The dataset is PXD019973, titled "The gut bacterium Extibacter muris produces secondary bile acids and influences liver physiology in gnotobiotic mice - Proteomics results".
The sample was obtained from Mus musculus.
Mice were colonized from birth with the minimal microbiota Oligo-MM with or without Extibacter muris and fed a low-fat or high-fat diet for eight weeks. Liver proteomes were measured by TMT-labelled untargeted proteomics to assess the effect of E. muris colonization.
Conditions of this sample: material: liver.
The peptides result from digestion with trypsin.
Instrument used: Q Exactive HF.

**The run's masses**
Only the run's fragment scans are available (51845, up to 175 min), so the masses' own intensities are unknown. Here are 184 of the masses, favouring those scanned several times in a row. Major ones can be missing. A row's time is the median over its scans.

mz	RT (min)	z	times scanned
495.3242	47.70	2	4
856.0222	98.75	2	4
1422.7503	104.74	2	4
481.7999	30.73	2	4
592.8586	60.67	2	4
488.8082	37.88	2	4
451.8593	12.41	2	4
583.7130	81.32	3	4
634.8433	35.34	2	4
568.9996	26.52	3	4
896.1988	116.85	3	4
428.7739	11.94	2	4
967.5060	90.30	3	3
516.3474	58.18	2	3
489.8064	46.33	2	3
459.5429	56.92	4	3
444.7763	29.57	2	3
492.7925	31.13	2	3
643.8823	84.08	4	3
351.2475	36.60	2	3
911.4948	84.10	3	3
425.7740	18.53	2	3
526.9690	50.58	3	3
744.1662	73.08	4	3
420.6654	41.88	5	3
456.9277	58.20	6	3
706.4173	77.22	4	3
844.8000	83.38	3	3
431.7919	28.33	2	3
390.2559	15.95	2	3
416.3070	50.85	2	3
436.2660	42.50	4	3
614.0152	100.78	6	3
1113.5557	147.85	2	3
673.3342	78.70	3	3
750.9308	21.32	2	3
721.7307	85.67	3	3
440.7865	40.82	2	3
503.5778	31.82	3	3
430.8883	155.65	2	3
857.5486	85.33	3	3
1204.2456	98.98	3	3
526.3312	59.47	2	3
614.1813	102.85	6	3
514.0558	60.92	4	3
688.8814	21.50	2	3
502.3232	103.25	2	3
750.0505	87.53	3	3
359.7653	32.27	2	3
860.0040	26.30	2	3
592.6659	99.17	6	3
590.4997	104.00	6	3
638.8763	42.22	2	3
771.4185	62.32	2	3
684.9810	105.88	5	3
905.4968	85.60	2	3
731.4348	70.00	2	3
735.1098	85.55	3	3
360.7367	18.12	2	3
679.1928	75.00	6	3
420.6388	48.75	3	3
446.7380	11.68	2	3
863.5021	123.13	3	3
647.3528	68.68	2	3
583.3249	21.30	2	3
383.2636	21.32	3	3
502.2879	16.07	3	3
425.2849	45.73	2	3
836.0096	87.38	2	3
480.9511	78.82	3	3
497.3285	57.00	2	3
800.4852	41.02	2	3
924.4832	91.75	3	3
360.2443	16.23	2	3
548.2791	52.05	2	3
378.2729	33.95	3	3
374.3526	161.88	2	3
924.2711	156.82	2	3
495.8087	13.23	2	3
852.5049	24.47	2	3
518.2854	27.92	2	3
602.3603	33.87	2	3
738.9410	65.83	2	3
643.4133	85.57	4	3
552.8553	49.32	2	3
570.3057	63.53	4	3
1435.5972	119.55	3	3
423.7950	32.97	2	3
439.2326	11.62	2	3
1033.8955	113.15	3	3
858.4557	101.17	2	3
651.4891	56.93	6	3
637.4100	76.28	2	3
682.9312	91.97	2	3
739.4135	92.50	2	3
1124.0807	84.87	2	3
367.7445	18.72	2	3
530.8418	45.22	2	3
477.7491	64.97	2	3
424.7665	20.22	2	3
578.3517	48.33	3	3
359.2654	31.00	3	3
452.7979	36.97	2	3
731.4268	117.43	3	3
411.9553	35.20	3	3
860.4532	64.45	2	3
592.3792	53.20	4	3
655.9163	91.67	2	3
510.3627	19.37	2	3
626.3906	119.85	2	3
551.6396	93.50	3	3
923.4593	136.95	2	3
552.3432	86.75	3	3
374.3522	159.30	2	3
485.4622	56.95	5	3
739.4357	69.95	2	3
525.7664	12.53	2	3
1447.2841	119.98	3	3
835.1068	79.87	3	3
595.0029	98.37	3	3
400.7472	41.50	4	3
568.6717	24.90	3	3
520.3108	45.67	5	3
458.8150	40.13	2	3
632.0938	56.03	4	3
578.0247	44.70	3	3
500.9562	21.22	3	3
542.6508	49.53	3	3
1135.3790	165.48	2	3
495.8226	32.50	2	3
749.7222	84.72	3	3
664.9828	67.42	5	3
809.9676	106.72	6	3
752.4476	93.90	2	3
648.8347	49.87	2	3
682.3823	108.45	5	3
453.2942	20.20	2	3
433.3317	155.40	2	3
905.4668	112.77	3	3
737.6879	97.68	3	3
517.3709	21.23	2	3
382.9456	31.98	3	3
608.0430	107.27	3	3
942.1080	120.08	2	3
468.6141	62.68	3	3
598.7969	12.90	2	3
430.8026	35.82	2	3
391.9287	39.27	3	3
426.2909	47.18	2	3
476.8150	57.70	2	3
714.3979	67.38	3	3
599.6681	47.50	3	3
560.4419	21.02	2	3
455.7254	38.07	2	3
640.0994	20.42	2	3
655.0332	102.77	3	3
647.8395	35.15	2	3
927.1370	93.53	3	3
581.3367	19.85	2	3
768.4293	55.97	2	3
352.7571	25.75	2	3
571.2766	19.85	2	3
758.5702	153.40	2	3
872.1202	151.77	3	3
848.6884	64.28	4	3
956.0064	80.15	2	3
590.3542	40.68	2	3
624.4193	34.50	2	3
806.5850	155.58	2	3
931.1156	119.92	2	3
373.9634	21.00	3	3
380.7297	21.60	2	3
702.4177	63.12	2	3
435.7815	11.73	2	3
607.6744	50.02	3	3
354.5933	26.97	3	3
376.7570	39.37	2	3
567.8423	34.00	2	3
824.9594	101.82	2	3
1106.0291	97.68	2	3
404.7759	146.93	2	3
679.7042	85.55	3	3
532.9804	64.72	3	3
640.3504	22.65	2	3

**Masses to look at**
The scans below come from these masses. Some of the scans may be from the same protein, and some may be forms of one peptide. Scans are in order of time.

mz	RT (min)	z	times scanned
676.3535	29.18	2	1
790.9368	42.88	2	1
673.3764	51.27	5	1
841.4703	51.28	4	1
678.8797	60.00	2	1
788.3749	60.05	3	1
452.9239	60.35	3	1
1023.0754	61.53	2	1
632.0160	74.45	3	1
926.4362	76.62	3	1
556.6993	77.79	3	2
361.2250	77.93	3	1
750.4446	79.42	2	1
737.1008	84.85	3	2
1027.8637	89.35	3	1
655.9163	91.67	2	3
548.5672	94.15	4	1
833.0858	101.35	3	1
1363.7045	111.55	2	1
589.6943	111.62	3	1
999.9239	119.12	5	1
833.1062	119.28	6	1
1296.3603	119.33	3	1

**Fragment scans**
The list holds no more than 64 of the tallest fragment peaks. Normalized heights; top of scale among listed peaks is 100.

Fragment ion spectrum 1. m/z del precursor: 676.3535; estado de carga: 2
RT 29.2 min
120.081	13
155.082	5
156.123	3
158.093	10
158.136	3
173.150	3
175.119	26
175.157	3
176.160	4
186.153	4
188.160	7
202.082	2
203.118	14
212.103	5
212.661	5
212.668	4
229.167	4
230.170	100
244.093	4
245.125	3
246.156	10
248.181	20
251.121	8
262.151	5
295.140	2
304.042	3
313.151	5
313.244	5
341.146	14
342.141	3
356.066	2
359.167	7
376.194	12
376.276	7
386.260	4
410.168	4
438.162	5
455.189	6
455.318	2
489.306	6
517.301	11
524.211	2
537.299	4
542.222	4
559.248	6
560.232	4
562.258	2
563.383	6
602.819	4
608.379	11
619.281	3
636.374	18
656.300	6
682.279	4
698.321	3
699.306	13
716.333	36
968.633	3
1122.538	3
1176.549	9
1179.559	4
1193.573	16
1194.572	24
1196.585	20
ID: FMK(tmt)PGGENSR
Posterior probability: 99%
Also possible: none
Fragment assignments: cleaved tag (230.17) | y7 (716.33) | y1 (175.12) | b3 (636.37) | internal PGGE (341.15) | F immonium (120.08) | y7-NH3 (699.31) | y3 (376.19) | a3 (608.38) | y1-NH3 (158.09) | a2 (251.12) | y3-NH3 (359.17) | internal PGGEN (455.19) | internal PGG (212.10) | y2 (262.15) | y8++ (537.30) | internal PGGENS (542.22) | internal GGE (244.09) | y9++ (602.82) | y2-NH3 (245.13) | y7-H2O (698.32) | y6 (619.28) | y5 (562.26)

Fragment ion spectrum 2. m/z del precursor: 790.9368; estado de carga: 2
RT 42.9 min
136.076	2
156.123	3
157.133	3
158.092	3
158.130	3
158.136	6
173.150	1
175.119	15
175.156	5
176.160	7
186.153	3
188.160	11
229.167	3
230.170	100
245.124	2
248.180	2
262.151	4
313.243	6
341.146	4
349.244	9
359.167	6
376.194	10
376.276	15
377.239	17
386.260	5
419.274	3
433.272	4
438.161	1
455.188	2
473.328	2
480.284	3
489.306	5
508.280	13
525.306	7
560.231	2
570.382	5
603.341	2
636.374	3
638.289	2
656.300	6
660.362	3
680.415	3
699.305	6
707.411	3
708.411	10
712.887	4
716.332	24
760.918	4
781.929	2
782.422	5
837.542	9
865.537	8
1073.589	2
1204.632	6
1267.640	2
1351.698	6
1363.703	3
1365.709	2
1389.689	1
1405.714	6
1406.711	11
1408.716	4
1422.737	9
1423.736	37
Against scan 1, this peptide measures about 229.17 Da heavier. The peaks in common include scan 1's y1, y2, y3 and y7. Moved by the same mass: that scan's b3 to 865.54.
ID: (tmt)-FMK(tmt)PGGENSR
Posterior probability: 99%
Also possible: none
Fragment assignments: cleaved tag (230.17) | y7 (716.33) | b1 (377.24) | y1 (175.12) | b2 (508.28) | y3 (376.19) | a1 (349.24) | a3 (837.54) | b3 (865.54) | y9 (1204.63) | y7-NH3 (699.31) | y3-NH3 (359.17) | precursor-NH3++ (782.42) | internal PGGE (341.15) | y2 (262.15) | y1-NH3 (158.09) | a2 (480.28) | b8++ (660.36) | y8 (1073.59) | y2-NH3 (245.12) | internal PGGEN (455.19) | b7++ (603.34) | precursor-H2O++ (781.93)

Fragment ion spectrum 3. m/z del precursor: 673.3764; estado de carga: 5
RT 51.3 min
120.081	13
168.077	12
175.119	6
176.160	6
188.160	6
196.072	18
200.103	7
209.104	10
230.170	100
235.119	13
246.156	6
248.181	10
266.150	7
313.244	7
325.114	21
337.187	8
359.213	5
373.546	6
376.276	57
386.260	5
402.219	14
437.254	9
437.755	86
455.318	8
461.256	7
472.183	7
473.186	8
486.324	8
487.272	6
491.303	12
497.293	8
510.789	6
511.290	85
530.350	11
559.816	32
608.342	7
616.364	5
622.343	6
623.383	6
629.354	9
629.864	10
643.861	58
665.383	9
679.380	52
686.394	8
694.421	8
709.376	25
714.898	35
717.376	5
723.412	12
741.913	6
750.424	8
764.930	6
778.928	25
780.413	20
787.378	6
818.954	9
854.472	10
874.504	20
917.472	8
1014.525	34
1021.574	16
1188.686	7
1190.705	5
ID: (tmt)-GDK(tmt)DFPPAAAQVAHQK(tmt)PHASMDK(tmt)
Posterior probability: 99%
Also possible: none
Fragment assignments: cleaved tag (230.17) | b4++ (437.76) | b5++ (511.29) | b8++ (643.86) | y1 (376.28) | b9++ (679.38) | b10++ (714.90) | y7 (1014.53) | b6++ (559.82) | b11++ (778.93) | y4 (709.38) | b4 (874.50) | y5 (780.41) | b5 (1021.57) | b2 (402.22) | internal PH (235.12) | F immonium (120.08) | y2 (491.30) | y11++ (854.47) | internal AH (209.10) | y10++ (818.95) | y8++ (686.39) | y9++ (750.42) | internal PPAA (337.19) | y6 (917.47) | internal QK(tmt) (486.32) | internal K(tmt)P (455.32) | internal AHQK(tmt) (694.42) | internal PPA (266.15) | b7++ (608.34) | internal AQ (200.10) | y2++ (246.16) | y3 (622.34) | y9-NH3++ (741.91) | internal HQK(tmt) (623.38)

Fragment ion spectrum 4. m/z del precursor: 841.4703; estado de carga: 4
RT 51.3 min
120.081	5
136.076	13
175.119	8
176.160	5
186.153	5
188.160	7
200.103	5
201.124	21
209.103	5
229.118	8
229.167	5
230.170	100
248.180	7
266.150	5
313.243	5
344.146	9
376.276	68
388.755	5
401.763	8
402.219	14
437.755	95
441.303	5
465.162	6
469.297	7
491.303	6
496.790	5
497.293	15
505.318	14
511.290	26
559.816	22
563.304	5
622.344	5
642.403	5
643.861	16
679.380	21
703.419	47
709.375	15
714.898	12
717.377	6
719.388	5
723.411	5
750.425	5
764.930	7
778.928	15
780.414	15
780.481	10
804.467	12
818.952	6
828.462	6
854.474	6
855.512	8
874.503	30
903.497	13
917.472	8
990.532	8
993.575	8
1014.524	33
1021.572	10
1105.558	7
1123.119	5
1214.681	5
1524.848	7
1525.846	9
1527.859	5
Same neutral mass as scan 3, in a different charge state and at about the same time. Shared peaks include that scan's y3, y4, y5, y6, y7, y9++, y10++ and y11++.
ID: (tmt)-GDK(tmt)DFPPAAAQVAHQK(tmt)PHASMDK(tmt)
Posterior probability: 99%
Also possible: none
Fragment assignments: cleaved tag (230.17) | b4++ (437.76) | y1 (376.28) | y7 (1014.52) | b4 (874.50) | b5++ (511.29) | b6++ (559.82) | b9++ (679.38) | b8++ (643.86) | y5 (780.41) | y4 (709.38) | b11++ (778.93) | b2 (402.22) | b10++ (714.90) | b5 (1021.57) | y6 (917.47) | a5 (993.58) | y10++ (818.95) | y11++ (854.47) | y2 (491.30) | b12++ (828.46) | y17++ (1123.12) | b17-H2O++ (1214.68) | internal AQ (200.10) | F immonium (120.08) | internal AH (209.10) | y3 (622.34) | y9++ (750.43) | internal PPA (266.15)

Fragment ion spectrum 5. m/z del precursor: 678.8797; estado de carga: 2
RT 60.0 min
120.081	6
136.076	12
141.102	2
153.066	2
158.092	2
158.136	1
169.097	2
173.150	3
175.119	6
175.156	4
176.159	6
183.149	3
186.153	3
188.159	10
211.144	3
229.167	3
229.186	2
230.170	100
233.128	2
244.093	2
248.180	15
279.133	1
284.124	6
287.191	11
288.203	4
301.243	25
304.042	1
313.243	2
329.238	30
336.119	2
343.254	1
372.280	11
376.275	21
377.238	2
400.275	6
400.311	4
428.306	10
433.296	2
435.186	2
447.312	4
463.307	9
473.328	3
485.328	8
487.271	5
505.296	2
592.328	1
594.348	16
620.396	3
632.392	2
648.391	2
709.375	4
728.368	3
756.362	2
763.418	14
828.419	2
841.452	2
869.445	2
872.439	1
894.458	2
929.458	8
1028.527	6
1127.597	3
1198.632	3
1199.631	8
ID: (tmt)-VVGYDMSK(tmt)
Posterior probability: 90%
Also possible: none
Fragment assignments: cleaved tag (230.17) | b1 (329.24) | a1 (301.24) | y1 (376.28) | y3 (594.35) | b5 (763.42) | Y immonium (136.08) | b2 (428.31) | y2 (463.31) | b3 (485.33) | y6 (929.46) | y7 (1028.53) | y4 (709.38) | a2 (400.31) | a4 (620.40) | internal GYD (336.12) | b6 (894.46) | internal VGYD (435.19) | b4 (648.39) | y5 (872.44)

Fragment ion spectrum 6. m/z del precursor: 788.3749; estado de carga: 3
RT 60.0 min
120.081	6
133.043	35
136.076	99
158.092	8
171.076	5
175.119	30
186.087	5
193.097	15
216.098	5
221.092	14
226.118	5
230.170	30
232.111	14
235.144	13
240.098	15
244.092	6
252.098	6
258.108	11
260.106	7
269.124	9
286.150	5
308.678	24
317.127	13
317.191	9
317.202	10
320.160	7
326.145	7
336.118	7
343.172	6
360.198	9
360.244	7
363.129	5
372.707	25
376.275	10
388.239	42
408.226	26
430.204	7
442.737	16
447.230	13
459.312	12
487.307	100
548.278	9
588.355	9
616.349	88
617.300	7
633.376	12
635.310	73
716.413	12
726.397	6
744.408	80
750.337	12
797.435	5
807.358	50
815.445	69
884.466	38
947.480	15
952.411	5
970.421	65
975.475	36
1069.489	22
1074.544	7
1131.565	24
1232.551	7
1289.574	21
ID: (tmt)-SAVEQAC(cam)VGYVYGDSTSGQR
Posterior probability: 99%
Also possible: none
Fragment assignments: b3 (487.31) | Y immonium (136.08) | b4 (616.35) | b5 (744.41) | y6 (635.31) | b6 (815.45) | y9 (970.42) | y8 (807.36) | b2 (388.24) | b7 (975.48) | C(cam) immonium (133.04) | cleaved tag (230.17) | y1 (175.12) | b9 (1131.57) | y10 (1069.49) | y12 (1289.57) | a7 (947.48) | internal GY-CO (193.10) | internal EQ-H2O (240.10) | internal GY (221.09) | internal C(cam)V-CO (232.11) | internal C(cam)VG (317.13) | y4 (447.23) | a3 (459.31) | a5 (716.41) | y7 (750.34) | internal EQ (258.11) | b1 (317.20) | a4 (588.36) | y5 (548.28) | y3 (360.20) | y1-NH3 (158.09) | a2 (360.24) | y11 (1232.55) | y4-NH3 (430.20) | b8 (1074.54) | internal YGD (336.12) | internal VGY (320.16) | y6-H2O (617.30) | internal C(cam)V (260.11) | y3-NH3 (343.17) | b5-H2O (726.40) | y9-H2O (952.41) | y2-NH3 (286.15) | b6-H2O (797.44) | internal GQ (186.09)

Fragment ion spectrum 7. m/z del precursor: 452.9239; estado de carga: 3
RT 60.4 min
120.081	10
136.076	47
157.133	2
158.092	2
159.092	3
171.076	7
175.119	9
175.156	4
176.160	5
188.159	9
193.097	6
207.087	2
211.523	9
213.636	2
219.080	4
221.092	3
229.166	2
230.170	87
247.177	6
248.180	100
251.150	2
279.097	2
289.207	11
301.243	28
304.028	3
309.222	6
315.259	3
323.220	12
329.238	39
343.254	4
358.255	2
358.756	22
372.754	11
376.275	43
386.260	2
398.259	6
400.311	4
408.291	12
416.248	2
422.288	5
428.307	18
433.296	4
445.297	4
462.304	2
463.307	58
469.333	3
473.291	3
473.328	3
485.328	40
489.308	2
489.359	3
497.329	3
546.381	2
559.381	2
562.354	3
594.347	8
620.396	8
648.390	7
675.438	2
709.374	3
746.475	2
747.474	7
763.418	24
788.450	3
Same neutral mass as scan 5, at another charge and at about the same time. Recurring here: scan 5's b2, b3, b4, b5, y1, y2, y3 and y4.
ID: (tmt)-VVGYDMSK(tmt)
Posterior probability: 99%
Also possible: none
Fragment assignments: cleaved tag (230.17) | y2 (463.31) | Y immonium (136.08) | y1 (376.28) | b3 (485.33) | b1 (329.24) | a1 (301.24) | b5 (763.42) | b2 (428.31) | y3 (594.35) | a4 (620.40) | b4 (648.39) | internal GY-CO (193.10) | a2 (400.31) | y2-H2O (445.30) | internal MS (219.08) | internal GY (221.09) | y4 (709.37) | internal YD (279.10)

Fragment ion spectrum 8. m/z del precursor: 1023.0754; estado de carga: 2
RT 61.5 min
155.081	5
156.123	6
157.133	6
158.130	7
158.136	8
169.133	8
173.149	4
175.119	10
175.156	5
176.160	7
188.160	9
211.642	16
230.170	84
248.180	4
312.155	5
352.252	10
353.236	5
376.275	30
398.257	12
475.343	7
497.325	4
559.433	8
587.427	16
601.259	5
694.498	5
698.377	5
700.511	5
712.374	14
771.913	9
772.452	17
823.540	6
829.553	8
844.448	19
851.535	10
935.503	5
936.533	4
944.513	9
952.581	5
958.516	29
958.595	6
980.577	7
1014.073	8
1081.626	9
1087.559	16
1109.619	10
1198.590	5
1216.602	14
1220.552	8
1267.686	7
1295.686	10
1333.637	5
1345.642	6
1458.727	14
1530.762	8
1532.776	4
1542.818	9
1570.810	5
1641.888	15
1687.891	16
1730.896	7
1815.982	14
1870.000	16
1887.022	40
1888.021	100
ID: (tmt)-K(tmt)LEEEGEQFVK(tmt) with a sodium ion in place of a proton (+21.982 Da) (unlocalised)
Posterior probability: 90%
Also possible: none
Fragment assignments: cleaved tag (230.17) | y1 (376.28) | y6 (958.52) | b1 (587.43) | y7 (1087.56) | y8 (1216.60) | b8++ (712.37) | y10 (1458.73) | b7 (1295.69) | a9 (1542.82) | a1 (559.43) | b3 (829.55) | precursor-H2O++ (1014.07) | a7 (1267.69) | y2 (475.34) | y9 (1345.64) | b4 (958.60) | y8-H2O (1198.59) | b9 (1570.81) | b2 (700.51)

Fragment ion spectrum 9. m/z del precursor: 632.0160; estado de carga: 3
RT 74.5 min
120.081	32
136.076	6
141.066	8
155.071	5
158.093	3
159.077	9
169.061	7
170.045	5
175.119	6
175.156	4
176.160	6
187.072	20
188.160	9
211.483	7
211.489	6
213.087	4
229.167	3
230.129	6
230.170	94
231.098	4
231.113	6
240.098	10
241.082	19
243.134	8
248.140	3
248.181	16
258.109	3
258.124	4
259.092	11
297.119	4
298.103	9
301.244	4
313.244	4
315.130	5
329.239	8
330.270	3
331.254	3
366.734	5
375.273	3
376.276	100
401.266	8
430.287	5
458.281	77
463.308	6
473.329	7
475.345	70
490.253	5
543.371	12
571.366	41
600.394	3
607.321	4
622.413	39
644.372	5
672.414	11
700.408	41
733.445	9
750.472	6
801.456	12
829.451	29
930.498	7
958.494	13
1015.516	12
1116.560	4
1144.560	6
Relative to scan 8, the neutral mass is about 151.11 Da lighter. Recurring here: that scan's y1 and y2. Moved by the same mass: that scan's b7 to 1144.56.
ID: (tmt)-K(succ)LEEEGEQFVK(tmt)
Posterior probability: 90%
Also possible: none
Fragment assignments: y1 (376.28) | cleaved tag (230.17) | b1 (458.28) | y2 (475.35) | b3 (700.41) | b2 (571.37) | y3 (622.41) | F immonium (120.08) | b4 (829.45) | internal EG (187.07) | internal EE-H2O (241.08) | b5 (958.49) | a2 (543.37) | a4 (801.46) | b6 (1015.52) | a3 (672.41) | internal EE (259.09) | internal EQ-H2O (240.10) | internal EG-CO (159.08) | y4-NH3 (733.45) | internal LE (243.13) | a5 (930.50) | internal EG-H2O (169.06) | y4 (750.47) | b7 (1144.56) | internal GEQ (315.13) | a1 (430.29) | a7 (1116.56) | internal EE-CO (231.10) | internal GEQ-H2O (297.12) | internal EQ (258.11)

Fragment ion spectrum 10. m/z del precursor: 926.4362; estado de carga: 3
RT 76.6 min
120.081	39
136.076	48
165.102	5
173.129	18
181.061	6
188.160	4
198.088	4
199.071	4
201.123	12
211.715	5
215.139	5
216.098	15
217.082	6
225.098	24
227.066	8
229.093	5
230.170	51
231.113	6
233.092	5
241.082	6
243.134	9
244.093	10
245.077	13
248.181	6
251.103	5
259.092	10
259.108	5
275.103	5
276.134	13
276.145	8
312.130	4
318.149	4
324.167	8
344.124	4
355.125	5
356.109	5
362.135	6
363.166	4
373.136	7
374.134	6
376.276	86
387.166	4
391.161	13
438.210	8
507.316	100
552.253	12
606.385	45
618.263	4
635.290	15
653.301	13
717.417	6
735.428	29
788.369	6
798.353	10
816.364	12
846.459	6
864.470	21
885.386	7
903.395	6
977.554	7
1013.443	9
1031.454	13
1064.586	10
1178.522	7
ID: HSVNNTYSQFQDEYSLEEVMK(tmt)
Posterior probability: 99%
Also possible: none
Fragment assignments: y2 (507.32) | y1 (376.28) | cleaved tag (230.17) | Y immonium (136.08) | y3 (606.39) | F immonium (120.08) | y4 (735.43) | b2 (225.10) | y5 (864.47) | internal SL-CO (173.13) | b6-H2O (635.29) | internal NT (216.10) | internal DE (245.08) | b9 (1031.45) | b6 (653.30) | internal QF (276.13) | internal FQD (391.16) | b5 (552.25) | b7 (816.36) | internal SL (201.12) | internal QD (244.09) | y7 (1064.59) | b7-H2O (798.35) | internal EE (259.09) | internal LE (243.13) | b9-H2O (1013.44) | b4 (438.21) | internal DE-H2O (227.07) | b3 (324.17) | b8-H2O (885.39) | y6 (977.55) | b10 (1178.52) | internal QDE (373.14) | internal DE-CO (217.08) | y5-H2O (846.46) | internal EE-H2O (241.08) | a7 (788.37) | y4-H2O (717.42) | b8 (903.40) | internal YS (251.10) | internal LE-CO (215.14) | internal YS-H2O (233.09) | internal NN (229.09) | internal QDE-H2O (355.13) | internal SQF (363.17) | b6-H2O++ (318.15) | internal NT-H2O (198.09)

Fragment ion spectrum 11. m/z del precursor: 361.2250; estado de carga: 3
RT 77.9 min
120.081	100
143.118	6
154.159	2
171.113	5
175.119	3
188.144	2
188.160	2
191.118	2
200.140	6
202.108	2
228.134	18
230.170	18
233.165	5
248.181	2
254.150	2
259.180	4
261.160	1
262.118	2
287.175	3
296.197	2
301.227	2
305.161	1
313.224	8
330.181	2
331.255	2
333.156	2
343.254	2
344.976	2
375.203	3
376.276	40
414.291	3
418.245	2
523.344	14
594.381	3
ID: IGGIFAFK(tmt)
Posterior probability: 98%
Also possible: none
Fragment assignments: F immonium (120.08) | y1 (376.28) | cleaved tag (230.17) | b3 (228.13) | y2 (523.34) | a2 (143.12) | a3 (200.14) | internal IF-CO (233.17) | b2 (171.11) | y3 (594.38) | internal GGIF (375.20) | internal IF (261.16)

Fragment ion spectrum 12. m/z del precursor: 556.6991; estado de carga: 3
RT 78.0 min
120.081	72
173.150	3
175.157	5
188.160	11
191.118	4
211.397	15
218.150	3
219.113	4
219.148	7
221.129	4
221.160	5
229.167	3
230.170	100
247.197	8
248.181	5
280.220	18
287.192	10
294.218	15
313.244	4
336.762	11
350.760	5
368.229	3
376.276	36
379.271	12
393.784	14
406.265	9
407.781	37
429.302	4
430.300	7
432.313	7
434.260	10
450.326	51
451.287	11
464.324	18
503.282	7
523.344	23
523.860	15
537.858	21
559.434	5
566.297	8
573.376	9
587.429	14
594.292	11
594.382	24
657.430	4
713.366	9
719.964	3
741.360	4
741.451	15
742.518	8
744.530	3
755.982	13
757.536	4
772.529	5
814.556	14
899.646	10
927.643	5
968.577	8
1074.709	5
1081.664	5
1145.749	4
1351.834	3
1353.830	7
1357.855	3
Relative to scan 11, this peptide measures about 586.42 Da heavier. Shared peaks include scan 11's y1, y2 and y3. Shifted by that mass: that scan's b2 to 757.54 (b3 here), b3 to 814.56 (b4 here).
ID: (tmt)-K(tmt)IGGIFAFK(tmt)
Posterior probability: 99%
Also possible: none
Fragment assignments: cleaved tag (230.17) | F immonium (120.08) | b4++ (407.78) | y1 (376.28) | y3 (594.38) | y2 (523.34) | b6++ (537.86) | b5++ (464.32) | y4 (741.45) | b1++ (294.22) | b4 (814.56) | b1 (587.43) | b3++ (379.27) | a5 (899.65) | b7++ (573.38) | y7 (968.58) | b5 (927.64) | y8 (1081.66) | b6 (1074.71) | a1 (559.43) | b2++ (350.76) | internal FA-CO (191.12) | b7 (1145.75) | b3 (757.54) | internal FA (219.11)

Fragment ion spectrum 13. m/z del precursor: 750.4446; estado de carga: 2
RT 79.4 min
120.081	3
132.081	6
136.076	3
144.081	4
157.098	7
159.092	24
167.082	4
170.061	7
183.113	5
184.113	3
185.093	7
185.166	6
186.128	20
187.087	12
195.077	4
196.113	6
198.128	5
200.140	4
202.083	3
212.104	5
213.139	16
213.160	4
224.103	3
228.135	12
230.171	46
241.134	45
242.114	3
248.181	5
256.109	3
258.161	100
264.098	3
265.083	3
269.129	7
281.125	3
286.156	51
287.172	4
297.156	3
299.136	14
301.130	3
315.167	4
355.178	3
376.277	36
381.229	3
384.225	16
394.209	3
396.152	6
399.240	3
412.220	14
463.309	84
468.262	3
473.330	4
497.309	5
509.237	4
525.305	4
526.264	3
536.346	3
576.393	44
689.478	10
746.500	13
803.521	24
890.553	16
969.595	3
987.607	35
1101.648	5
ID: WVINPSGGLISK(tmt)
Posterior probability: 99%
Also possible: none
Fragment assignments: a2 (258.16) | y2 (463.31) | b2 (286.16) | cleaved tag (230.17) | y3 (576.39) | y1 (376.28) | y8 (987.61) | W immonium (159.09) | y6 (803.52) | y7 (890.55) | internal INPS (412.22) | internal NPS (299.14) | y5 (746.50) | internal IN (228.14) | y4 (689.48) | internal PS (185.09) | internal PS-CO (157.10) | internal VI-CO (185.17) | internal NP (212.10) | y9 (1101.65) | internal PS-H2O (167.08) | internal SGGL (315.17) | internal PSGGLI (525.31) | internal IN-CO (200.14) | internal VI (213.16) | internal PSG (242.11) | internal SGG (202.08) | b3-H2O (381.23) | internal PSG-H2O (224.10) | b3 (399.24) | internal NPS-H2O (281.13) | y8-H2O (969.60)

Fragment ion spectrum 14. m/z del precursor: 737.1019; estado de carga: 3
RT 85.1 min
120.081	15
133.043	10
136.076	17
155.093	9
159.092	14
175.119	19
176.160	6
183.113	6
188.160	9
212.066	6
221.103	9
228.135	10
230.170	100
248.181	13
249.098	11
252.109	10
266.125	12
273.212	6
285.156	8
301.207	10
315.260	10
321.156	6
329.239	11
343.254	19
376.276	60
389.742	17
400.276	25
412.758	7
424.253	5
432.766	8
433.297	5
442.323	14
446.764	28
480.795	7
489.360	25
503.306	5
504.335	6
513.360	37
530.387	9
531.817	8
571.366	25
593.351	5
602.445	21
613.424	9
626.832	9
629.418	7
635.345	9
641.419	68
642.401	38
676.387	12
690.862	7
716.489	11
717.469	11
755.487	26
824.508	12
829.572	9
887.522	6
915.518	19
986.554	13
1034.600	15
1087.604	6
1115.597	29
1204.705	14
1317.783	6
ID: (tmt)-VALQHNLGLGGAVVVTLYR
Posterior probability: 90%
Also possible: none
Fragment assignments: cleaved tag (230.17) | b4 (641.42) | b3 (513.36) | b6++ (446.76) | b2 (400.28) | y1 (175.12) | b5++ (389.74) | Y immonium (136.08) | y10 (1034.60) | y12 (1204.71) | b1 (329.24) | internal GLG (228.14) | a4 (613.42) | internal NLG (285.16) | b8++ (531.82) | y2-NH3 (321.16) | y13 (1317.78) | b7++ (503.31)
Another precursor seems to contribute: (tmt)-LVEALC(cam)AEHQINLIK(tmt), 3+, precursor 737.10. Ions: y1 (376.28) | b2 (442.32) | y2 (489.36) | b3 (571.37) | y3 (602.45) | b4 (642.40) | y4 (716.49) | b5 (755.49) | y5 (829.57) | b6 (915.52) | b7 (986.55) | b8 (1115.60)

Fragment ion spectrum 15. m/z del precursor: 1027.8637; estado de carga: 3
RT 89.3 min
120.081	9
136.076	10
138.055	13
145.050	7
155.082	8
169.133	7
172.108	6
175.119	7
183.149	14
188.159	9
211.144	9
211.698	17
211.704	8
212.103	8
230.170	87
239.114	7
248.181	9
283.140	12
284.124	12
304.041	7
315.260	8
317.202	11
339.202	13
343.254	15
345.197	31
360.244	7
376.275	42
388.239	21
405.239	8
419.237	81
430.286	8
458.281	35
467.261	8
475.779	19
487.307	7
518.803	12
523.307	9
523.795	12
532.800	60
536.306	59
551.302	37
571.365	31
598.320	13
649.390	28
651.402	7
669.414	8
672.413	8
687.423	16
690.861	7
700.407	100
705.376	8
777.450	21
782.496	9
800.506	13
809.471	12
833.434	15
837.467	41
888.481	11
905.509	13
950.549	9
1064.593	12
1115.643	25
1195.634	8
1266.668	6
ID: (tmt)-DIIEHLNMAGGPADTSDPLQQIC(cam)K(tmt)
Posterior probability: 99%
Also possible: none
Fragment assignments: b4 (700.41) | cleaved tag (230.17) | b5++ (419.24) | b7++ (532.80) | y2 (536.31) | y1 (376.28) | b5 (837.47) | b2 (458.28) | b1 (345.20) | b3 (571.37) | y3 (649.39) | y7 (1115.64) | y4 (777.45) | b6++ (475.78) | internal PL-CO (183.15) | b8++ (598.32) | y5 (905.51) | internal PLQ (339.20) | internal PAD (284.12) | a5 (809.47) | internal AGGP (283.14) | b7-H2O++ (523.80) | b7 (1064.59) | y5-NH3 (888.48) | a1 (317.20) | b6 (950.55) | internal PL (211.14) | a2 (430.29) | internal GGP (212.10) | internal GP (155.08) | internal PLQQ (467.26) | a4 (672.41) | b8 (1195.63) | b11++ (690.86) | b9 (1266.67)

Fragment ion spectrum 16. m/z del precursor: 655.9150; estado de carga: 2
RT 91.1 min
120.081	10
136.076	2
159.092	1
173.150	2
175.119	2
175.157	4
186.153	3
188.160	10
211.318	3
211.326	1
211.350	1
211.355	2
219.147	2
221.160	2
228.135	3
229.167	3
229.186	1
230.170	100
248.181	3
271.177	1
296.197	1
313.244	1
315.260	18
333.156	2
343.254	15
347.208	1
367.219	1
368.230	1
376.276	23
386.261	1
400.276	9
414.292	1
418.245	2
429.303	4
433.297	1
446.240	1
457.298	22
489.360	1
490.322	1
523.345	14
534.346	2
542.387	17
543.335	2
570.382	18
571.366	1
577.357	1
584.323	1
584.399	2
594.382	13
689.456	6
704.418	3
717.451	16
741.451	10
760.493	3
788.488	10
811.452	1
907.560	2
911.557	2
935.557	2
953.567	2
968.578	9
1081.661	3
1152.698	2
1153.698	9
Against scan 11, this peptide measures about 229.16 Da heavier. Shared peaks include that scan's y1, y2 and y3. Shifted by that mass: scan 11's b2 to 400.28, b3 to 457.30.
ID: (tmt)-IGGIFAFK(tmt)
Posterior probability: 99%
Also possible: none
Fragment assignments: cleaved tag (230.17) | y1 (376.28) | b3 (457.30) | a1 (315.26) | b4 (570.38) | a4 (542.39) | b5 (717.45) | b1 (343.25) | y2 (523.35) | y3 (594.38) | y4 (741.45) | F immonium (120.08) | b6 (788.49) | y7 (968.58) | b2 (400.28) | a5 (689.46) | a3 (429.30) | internal GGI (228.14) | a6 (760.49) | y6 (911.56) | b7 (935.56) | a7 (907.56) | y3-NH3 (577.36)

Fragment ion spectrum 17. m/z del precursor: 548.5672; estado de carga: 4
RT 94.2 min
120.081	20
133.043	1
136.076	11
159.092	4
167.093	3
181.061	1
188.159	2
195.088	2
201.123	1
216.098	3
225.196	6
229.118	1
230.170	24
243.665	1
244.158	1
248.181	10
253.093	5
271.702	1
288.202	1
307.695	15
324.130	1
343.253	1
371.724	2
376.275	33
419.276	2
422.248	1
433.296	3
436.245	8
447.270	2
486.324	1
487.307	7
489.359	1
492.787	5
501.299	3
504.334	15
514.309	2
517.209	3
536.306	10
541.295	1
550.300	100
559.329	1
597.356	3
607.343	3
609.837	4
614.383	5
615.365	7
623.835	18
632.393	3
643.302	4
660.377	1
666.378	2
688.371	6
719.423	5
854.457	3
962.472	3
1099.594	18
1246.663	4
ID: (tmt)-RLDQELDFILSQQK(tmt)
Posterior probability: 99%
Also possible: none
Fragment assignments: b7++ (550.30) | y1 (376.28) | cleaved tag (230.17) | F immonium (120.08) | b7 (1099.59) | b8++ (623.84) | b3++ (307.70) | y2 (504.33) | b5++ (436.25) | y2-NH3 (487.31) | y3-NH3 (615.37) | b6++ (492.79) | y4 (719.42) | b3 (614.38) | b8 (1246.66) | y3 (632.39) | internal SQ (216.10) | b3-NH3 (597.36) | b5-NH3 (854.46) | b4++ (371.72) | y2-NH3++ (244.16) | b7-H2O++ (541.30) | y2-H2O (486.32) | internal LS (201.12) | internal LD (229.12)

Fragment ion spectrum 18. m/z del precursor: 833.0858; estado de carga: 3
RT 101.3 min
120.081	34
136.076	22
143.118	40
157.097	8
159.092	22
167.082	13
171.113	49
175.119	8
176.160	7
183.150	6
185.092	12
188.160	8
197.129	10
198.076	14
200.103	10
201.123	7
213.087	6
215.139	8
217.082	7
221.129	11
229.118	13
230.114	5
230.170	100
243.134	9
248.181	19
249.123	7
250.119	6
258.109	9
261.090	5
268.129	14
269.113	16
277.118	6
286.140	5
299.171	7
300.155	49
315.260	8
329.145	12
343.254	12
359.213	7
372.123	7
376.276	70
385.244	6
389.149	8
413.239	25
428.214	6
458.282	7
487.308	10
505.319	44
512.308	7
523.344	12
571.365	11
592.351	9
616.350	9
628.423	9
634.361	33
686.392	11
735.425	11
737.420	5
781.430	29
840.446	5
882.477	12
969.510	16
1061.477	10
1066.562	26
ID: AVEIVAQEMMTDLPSTFEEK(tmt)
Posterior probability: 99%
Also possible: none
Fragment assignments: cleaved tag (230.17) | y1 (376.28) | b3 (300.16) | b2 (171.11) | y2 (505.32) | a2 (143.12) | F immonium (120.08) | y3 (634.36) | y4 (781.43) | y7 (1066.56) | b4 (413.24) | y6 (969.51) | internal PST-H2O (268.13) | internal VE (229.12) | internal PS-H2O (167.08) | internal AQE (329.15) | y5 (882.48) | internal PS (185.09) | internal TF-CO (221.13) | y2-H2O (487.31) | internal AQ (200.10) | internal QE (258.11) | y3-H2O (616.35) | internal EI (243.13) | internal QEM (389.15) | internal EI-CO (215.14) | internal PS-CO (157.10) | internal TF (249.12) | b5 (512.31) | internal TD (217.08) | internal VE-CO (201.12) | internal VAQ (299.17) | internal VAQE (428.21) | internal FE (277.12) | a4 (385.24) | internal QE-CO (230.11) | internal PST (286.14) | internal EM (261.09) | b8 (840.45)

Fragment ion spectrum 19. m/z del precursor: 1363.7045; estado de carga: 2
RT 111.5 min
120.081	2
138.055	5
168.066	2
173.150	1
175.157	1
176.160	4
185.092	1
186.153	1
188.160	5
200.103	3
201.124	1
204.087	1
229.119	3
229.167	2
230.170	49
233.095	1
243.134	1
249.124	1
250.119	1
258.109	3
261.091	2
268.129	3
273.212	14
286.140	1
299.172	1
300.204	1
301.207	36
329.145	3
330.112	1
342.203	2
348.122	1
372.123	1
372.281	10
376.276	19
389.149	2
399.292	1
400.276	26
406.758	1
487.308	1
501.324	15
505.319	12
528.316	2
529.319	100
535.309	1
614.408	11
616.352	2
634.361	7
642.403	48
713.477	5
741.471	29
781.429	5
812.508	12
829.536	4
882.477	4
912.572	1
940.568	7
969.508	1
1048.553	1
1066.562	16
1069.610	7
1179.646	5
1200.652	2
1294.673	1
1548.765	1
Against scan 18, the neutral mass is about 229.16 Da heavier. Recurring here: scan 18's y1, y2, y3, y4, y5, y6 and y7. Moved by the same mass: that scan's b2 to 400.28, b3 to 529.32, b4 to 642.40, b5 to 741.47, b8 to 1069.61.
ID: (tmt)-AVEIVAQEMMTDLPSTFEEK(tmt)
Posterior probability: 99%
Also possible: none
Fragment assignments: b3 (529.32) | cleaved tag (230.17) | b4 (642.40) | b1 (301.21) | b5 (741.47) | b2 (400.28) | y1 (376.28) | y7 (1066.56) | a3 (501.32) | a1 (273.21) | b6 (812.51) | y2 (505.32) | a4 (614.41) | a2 (372.28) | y3 (634.36) | b7 (940.57) | b8 (1069.61) | y4 (781.43) | a5 (713.48) | y8 (1179.65) | y5 (882.48) | internal AQE (329.15) | internal QE (258.11) | internal AQ (200.10) | internal PST-H2O (268.13) | internal VE (229.12) | b9 (1200.65) | y3-H2O (616.35) | internal VEI (342.20) | F immonium (120.08) | internal QEM (389.15) | internal EM (261.09) | a7 (912.57) | y7-H2O (1048.55) | y9 (1294.67) | y6 (969.51) | internal MTD-H2O (330.11) | internal VAQ (299.17) | internal MTD (348.12) | internal PST (286.14) | internal VE-CO (201.12) | internal EI (243.13) | internal PS (185.09) | internal TF (249.12) | internal MT (233.10) | y2-H2O (487.31)

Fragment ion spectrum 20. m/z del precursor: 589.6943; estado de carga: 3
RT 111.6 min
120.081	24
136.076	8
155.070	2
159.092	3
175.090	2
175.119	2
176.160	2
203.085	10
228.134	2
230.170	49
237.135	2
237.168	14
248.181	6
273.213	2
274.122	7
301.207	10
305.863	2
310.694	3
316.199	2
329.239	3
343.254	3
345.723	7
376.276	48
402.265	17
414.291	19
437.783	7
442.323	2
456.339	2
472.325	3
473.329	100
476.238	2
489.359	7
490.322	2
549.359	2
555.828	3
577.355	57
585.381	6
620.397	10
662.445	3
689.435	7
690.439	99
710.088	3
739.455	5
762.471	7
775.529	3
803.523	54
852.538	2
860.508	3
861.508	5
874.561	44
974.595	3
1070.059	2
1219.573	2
ID: (tmt)-AIYLLAMAAFPK(tmt)
Posterior probability: 99%
Also possible: none
Fragment assignments: y2 (473.33) | b4 (690.44) | b3 (577.36) | b5 (803.52) | cleaved tag (230.17) | y1 (376.28) | b6 (874.56) | F immonium (120.08) | b2 (414.29) | y2++ (237.17) | y3 (620.40) | internal AM (203.09) | b1 (301.21) | Y immonium (136.08) | y5 (762.47) | internal AMA (274.12) | a5 (775.53) | a4 (662.45) | internal AM-CO (175.09) | a1 (273.21) | a3 (549.36)

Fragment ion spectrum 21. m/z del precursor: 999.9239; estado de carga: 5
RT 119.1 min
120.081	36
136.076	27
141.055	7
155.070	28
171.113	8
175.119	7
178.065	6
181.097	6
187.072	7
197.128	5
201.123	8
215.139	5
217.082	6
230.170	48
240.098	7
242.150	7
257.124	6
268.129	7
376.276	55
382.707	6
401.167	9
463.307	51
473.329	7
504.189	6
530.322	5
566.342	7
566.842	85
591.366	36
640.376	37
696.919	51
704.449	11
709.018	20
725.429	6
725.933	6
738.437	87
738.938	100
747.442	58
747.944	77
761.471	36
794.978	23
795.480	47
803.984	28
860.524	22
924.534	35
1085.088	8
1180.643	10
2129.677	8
ID: (tmt)-SK(tmt)PVFDFLTILQC(cam)C(cam)PTSDGAAAAILSSEEFVQQYGLQSK(tmt) as its M+2 isotope
Posterior probability: 70%
Also possible: (tmt)-SK(tmt)PVFDFLTILQ(deam)C(cam)C(cam)PTSDGAAAAILSSEEFVQQYGLQSK(tmt) as its M+1 isotope (prob. 10%); something unlisted (prob. 20%)
Fragment assignments, taking the likeliest candidate: b9-H2O++ 13C (738.94) | b9-H2O++ (738.44) | b6++ (566.84) | b9++ 13C (747.94) | b9++ (747.44) | y1 (376.28) | b8++ (696.92) | y2 (463.31) | cleaved tag (230.17) | b10-H2O++ 13C (795.48) | b7++ (640.38) | F immonium (120.08) | y5 (761.47) | y3 (591.37) | y6 (924.53) | b10++ (803.98) | Y immonium (136.08) | b10-H2O++ (794.98) | b11++ (860.52) | y4 (704.45) | y8 (1180.64) | internal PTSD (401.17) | internal GL (171.11) | internal LS (201.12) | internal LQ (242.15) | internal SE (217.08) | internal QQ (257.12) | internal LT (215.14) | internal PV (197.13)

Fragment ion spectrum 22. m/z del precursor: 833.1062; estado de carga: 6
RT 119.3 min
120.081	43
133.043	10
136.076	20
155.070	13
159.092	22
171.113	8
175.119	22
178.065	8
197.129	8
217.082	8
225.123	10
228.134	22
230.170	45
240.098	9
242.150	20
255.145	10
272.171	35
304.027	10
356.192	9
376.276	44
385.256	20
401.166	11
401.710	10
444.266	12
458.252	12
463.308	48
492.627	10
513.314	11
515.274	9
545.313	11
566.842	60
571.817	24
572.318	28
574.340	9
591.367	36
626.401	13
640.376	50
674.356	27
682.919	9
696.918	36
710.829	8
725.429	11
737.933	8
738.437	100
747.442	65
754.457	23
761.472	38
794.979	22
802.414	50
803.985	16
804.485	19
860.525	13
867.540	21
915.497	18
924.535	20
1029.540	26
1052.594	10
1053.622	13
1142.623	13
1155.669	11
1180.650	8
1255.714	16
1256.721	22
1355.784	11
ID: (tmt)-SK(tmt)PVFDFLTILQC(cam)C(cam)PTSDGAAAAILSSEEFVQQYGLQSK(tmt)
Posterior probability: 90%
Also possible: none
Fragment assignments: b9-H2O++ (738.44) | b9++ (747.44) | b6++ (566.84) | b7++ (640.38) | y2 (463.31) | cleaved tag (230.17) | y1 (376.28) | F immonium (120.08) | y5 (761.47) | y3 (591.37) | b8++ (696.92) | internal VQ (228.13) | b10-H2O++ (794.98) | internal LQ (242.15) | Y immonium (136.08) | y6 (924.54) | b10++ 13C (804.49) | b10++ (803.99) | b11++ (860.53) | internal PTSD (401.17) | C(cam) immonium (133.04) | y7 (1052.59) | y3-NH3 (574.34) | internal VQQ (356.19) | y8 (1180.65) | internal PV (197.13) | internal SE (217.08) | internal GL (171.11)
Another precursor seems to contribute: (tmt)-DVTEQLNLVTTWLQLQIPR, 3+, precursor 832.81. Ions: y1 (175.12) | y2 (272.17) | y3 (385.26) | b2 (444.27) | y4 (513.31) | b3 (545.31) | y5 (626.40) | b4 (674.36) | y6 (754.46) | b5 (802.41) | y7 (867.54) | b6 (915.50) | b7 (1029.54) | y8 (1053.62) | b8 (1142.62) | y10 (1255.71)

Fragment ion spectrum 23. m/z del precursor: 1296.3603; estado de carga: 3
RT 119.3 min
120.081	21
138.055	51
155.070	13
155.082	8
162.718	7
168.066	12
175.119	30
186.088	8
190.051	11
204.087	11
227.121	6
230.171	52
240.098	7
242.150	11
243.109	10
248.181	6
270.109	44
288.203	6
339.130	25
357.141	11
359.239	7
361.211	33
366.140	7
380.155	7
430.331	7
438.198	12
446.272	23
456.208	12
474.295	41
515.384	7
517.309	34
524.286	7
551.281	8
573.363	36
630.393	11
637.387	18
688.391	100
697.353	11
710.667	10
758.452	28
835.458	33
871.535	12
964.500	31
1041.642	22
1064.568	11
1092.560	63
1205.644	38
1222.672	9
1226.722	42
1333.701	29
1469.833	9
ID: (tmt)-MLVDFEQLQPGDSVIQNASNSGVGQAVIQIASALR as its M+2 isotope
Posterior probability: 90%
Also possible: none
Fragment assignments: b4 (688.39) | b7 (1092.56) | cleaved tag (230.17) | internal PGD (270.11) | y12 (1226.72) | b2 (474.30) | b8 (1205.64) | b3 (573.36) | y5 (517.31) | b1 (361.21) | b5 (835.46) | b6 (964.50) | y1 (175.12) | b9 (1333.70) | y7 (758.45) | y4 (446.27) | y10 (1041.64) | F immonium (120.08) | y8 (871.54) | internal PGDSV (456.21) | y6 (630.39) | internal PGDS (357.14) | a7 (1064.57) | internal QL (242.15) | internal QN (243.11) | y15 (1469.83) | internal PG (155.08) | internal NA (186.09) | y3 (359.24) | y2 (288.20)

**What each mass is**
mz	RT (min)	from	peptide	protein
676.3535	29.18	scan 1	FMK(tmt)PGGENSR	Scp2
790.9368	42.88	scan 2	(tmt)-FMK(tmt)PGGENSR	Scp2
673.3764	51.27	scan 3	(tmt)-GDK(tmt)DFPPAAAQVAHQK(tmt)PHASMDK(tmt)	Dap
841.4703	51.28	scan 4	(tmt)-GDK(tmt)DFPPAAAQVAHQK(tmt)PHASMDK(tmt)	Dap
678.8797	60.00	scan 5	(tmt)-VVGYDMSK(tmt)	Scp2
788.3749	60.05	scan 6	(tmt)-SAVEQAC(cam)VGYVYGDSTSGQR	Scp2
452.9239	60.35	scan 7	(tmt)-VVGYDMSK(tmt)	Scp2
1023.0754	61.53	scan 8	(tmt)-K(tmt)LEEEGEQFVK(tmt) + a sodium ion in place of a proton (+21.982 Da) (site open)	Scp2
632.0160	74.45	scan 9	(tmt)-K(succ)LEEEGEQFVK(tmt)	Scp2
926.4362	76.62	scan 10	HSVNNTYSQFQDEYSLEEVMK(tmt)	Scp2
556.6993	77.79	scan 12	(tmt)-K(tmt)IGGIFAFK(tmt)	Scp2
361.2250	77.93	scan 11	IGGIFAFK(tmt)	Scp2
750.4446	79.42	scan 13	WVINPSGGLISK(tmt)	Scp2
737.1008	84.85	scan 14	(tmt)-VALQHNLGLGGAVVVTLYR	Scp2
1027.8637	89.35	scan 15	(tmt)-DIIEHLNMAGGPADTSDPLQQIC(cam)K(tmt)	Nup62
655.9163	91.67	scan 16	(tmt)-IGGIFAFK(tmt)	Scp2
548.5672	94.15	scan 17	(tmt)-RLDQELDFILSQQK(tmt)	Nup62
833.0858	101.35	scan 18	AVEIVAQEMMTDLPSTFEEK(tmt)	Scp2
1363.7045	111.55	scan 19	(tmt)-AVEIVAQEMMTDLPSTFEEK(tmt)	Scp2
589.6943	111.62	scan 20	(tmt)-AIYLLAMAAFPK(tmt)	Cox7a2
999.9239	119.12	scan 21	(tmt)-SK(tmt)PVFDFLTILQC(cam)C(cam)PTSDGAAAAILSSEEFVQQYGLQSK(tmt) as its M+2 isotope (uncertain)	Scp2, if the peptide is right
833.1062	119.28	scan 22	(tmt)-SK(tmt)PVFDFLTILQC(cam)C(cam)PTSDGAAAAILSSEEFVQQYGLQSK(tmt)	Scp2
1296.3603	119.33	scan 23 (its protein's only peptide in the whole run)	(tmt)-MLVDFEQLQPGDSVIQNASNSGVGQAVIQIASALR as its M+2 isotope	Mecr (rests on one peptide)

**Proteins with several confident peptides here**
- Scans 1, 2, 5, 6, 7, 8, 9, 10, 11, 12, 13, 14, 16, 18, 19 and 22: 11 peptides of Sterol carrier protein 2 (Scp2, P32020). These scans cover residues 24-33, 55-74, 191-270, 275-282, 342-353, 386-404 and 443-462 of its 547 residues. Scan 21 may belong here too.
- Scans 15 and 17: 2 peptides of Nuclear pore glycoprotein p62 (Nup62, Q63850). These scans cover residues 392-405 and 457-480 of its 526 residues.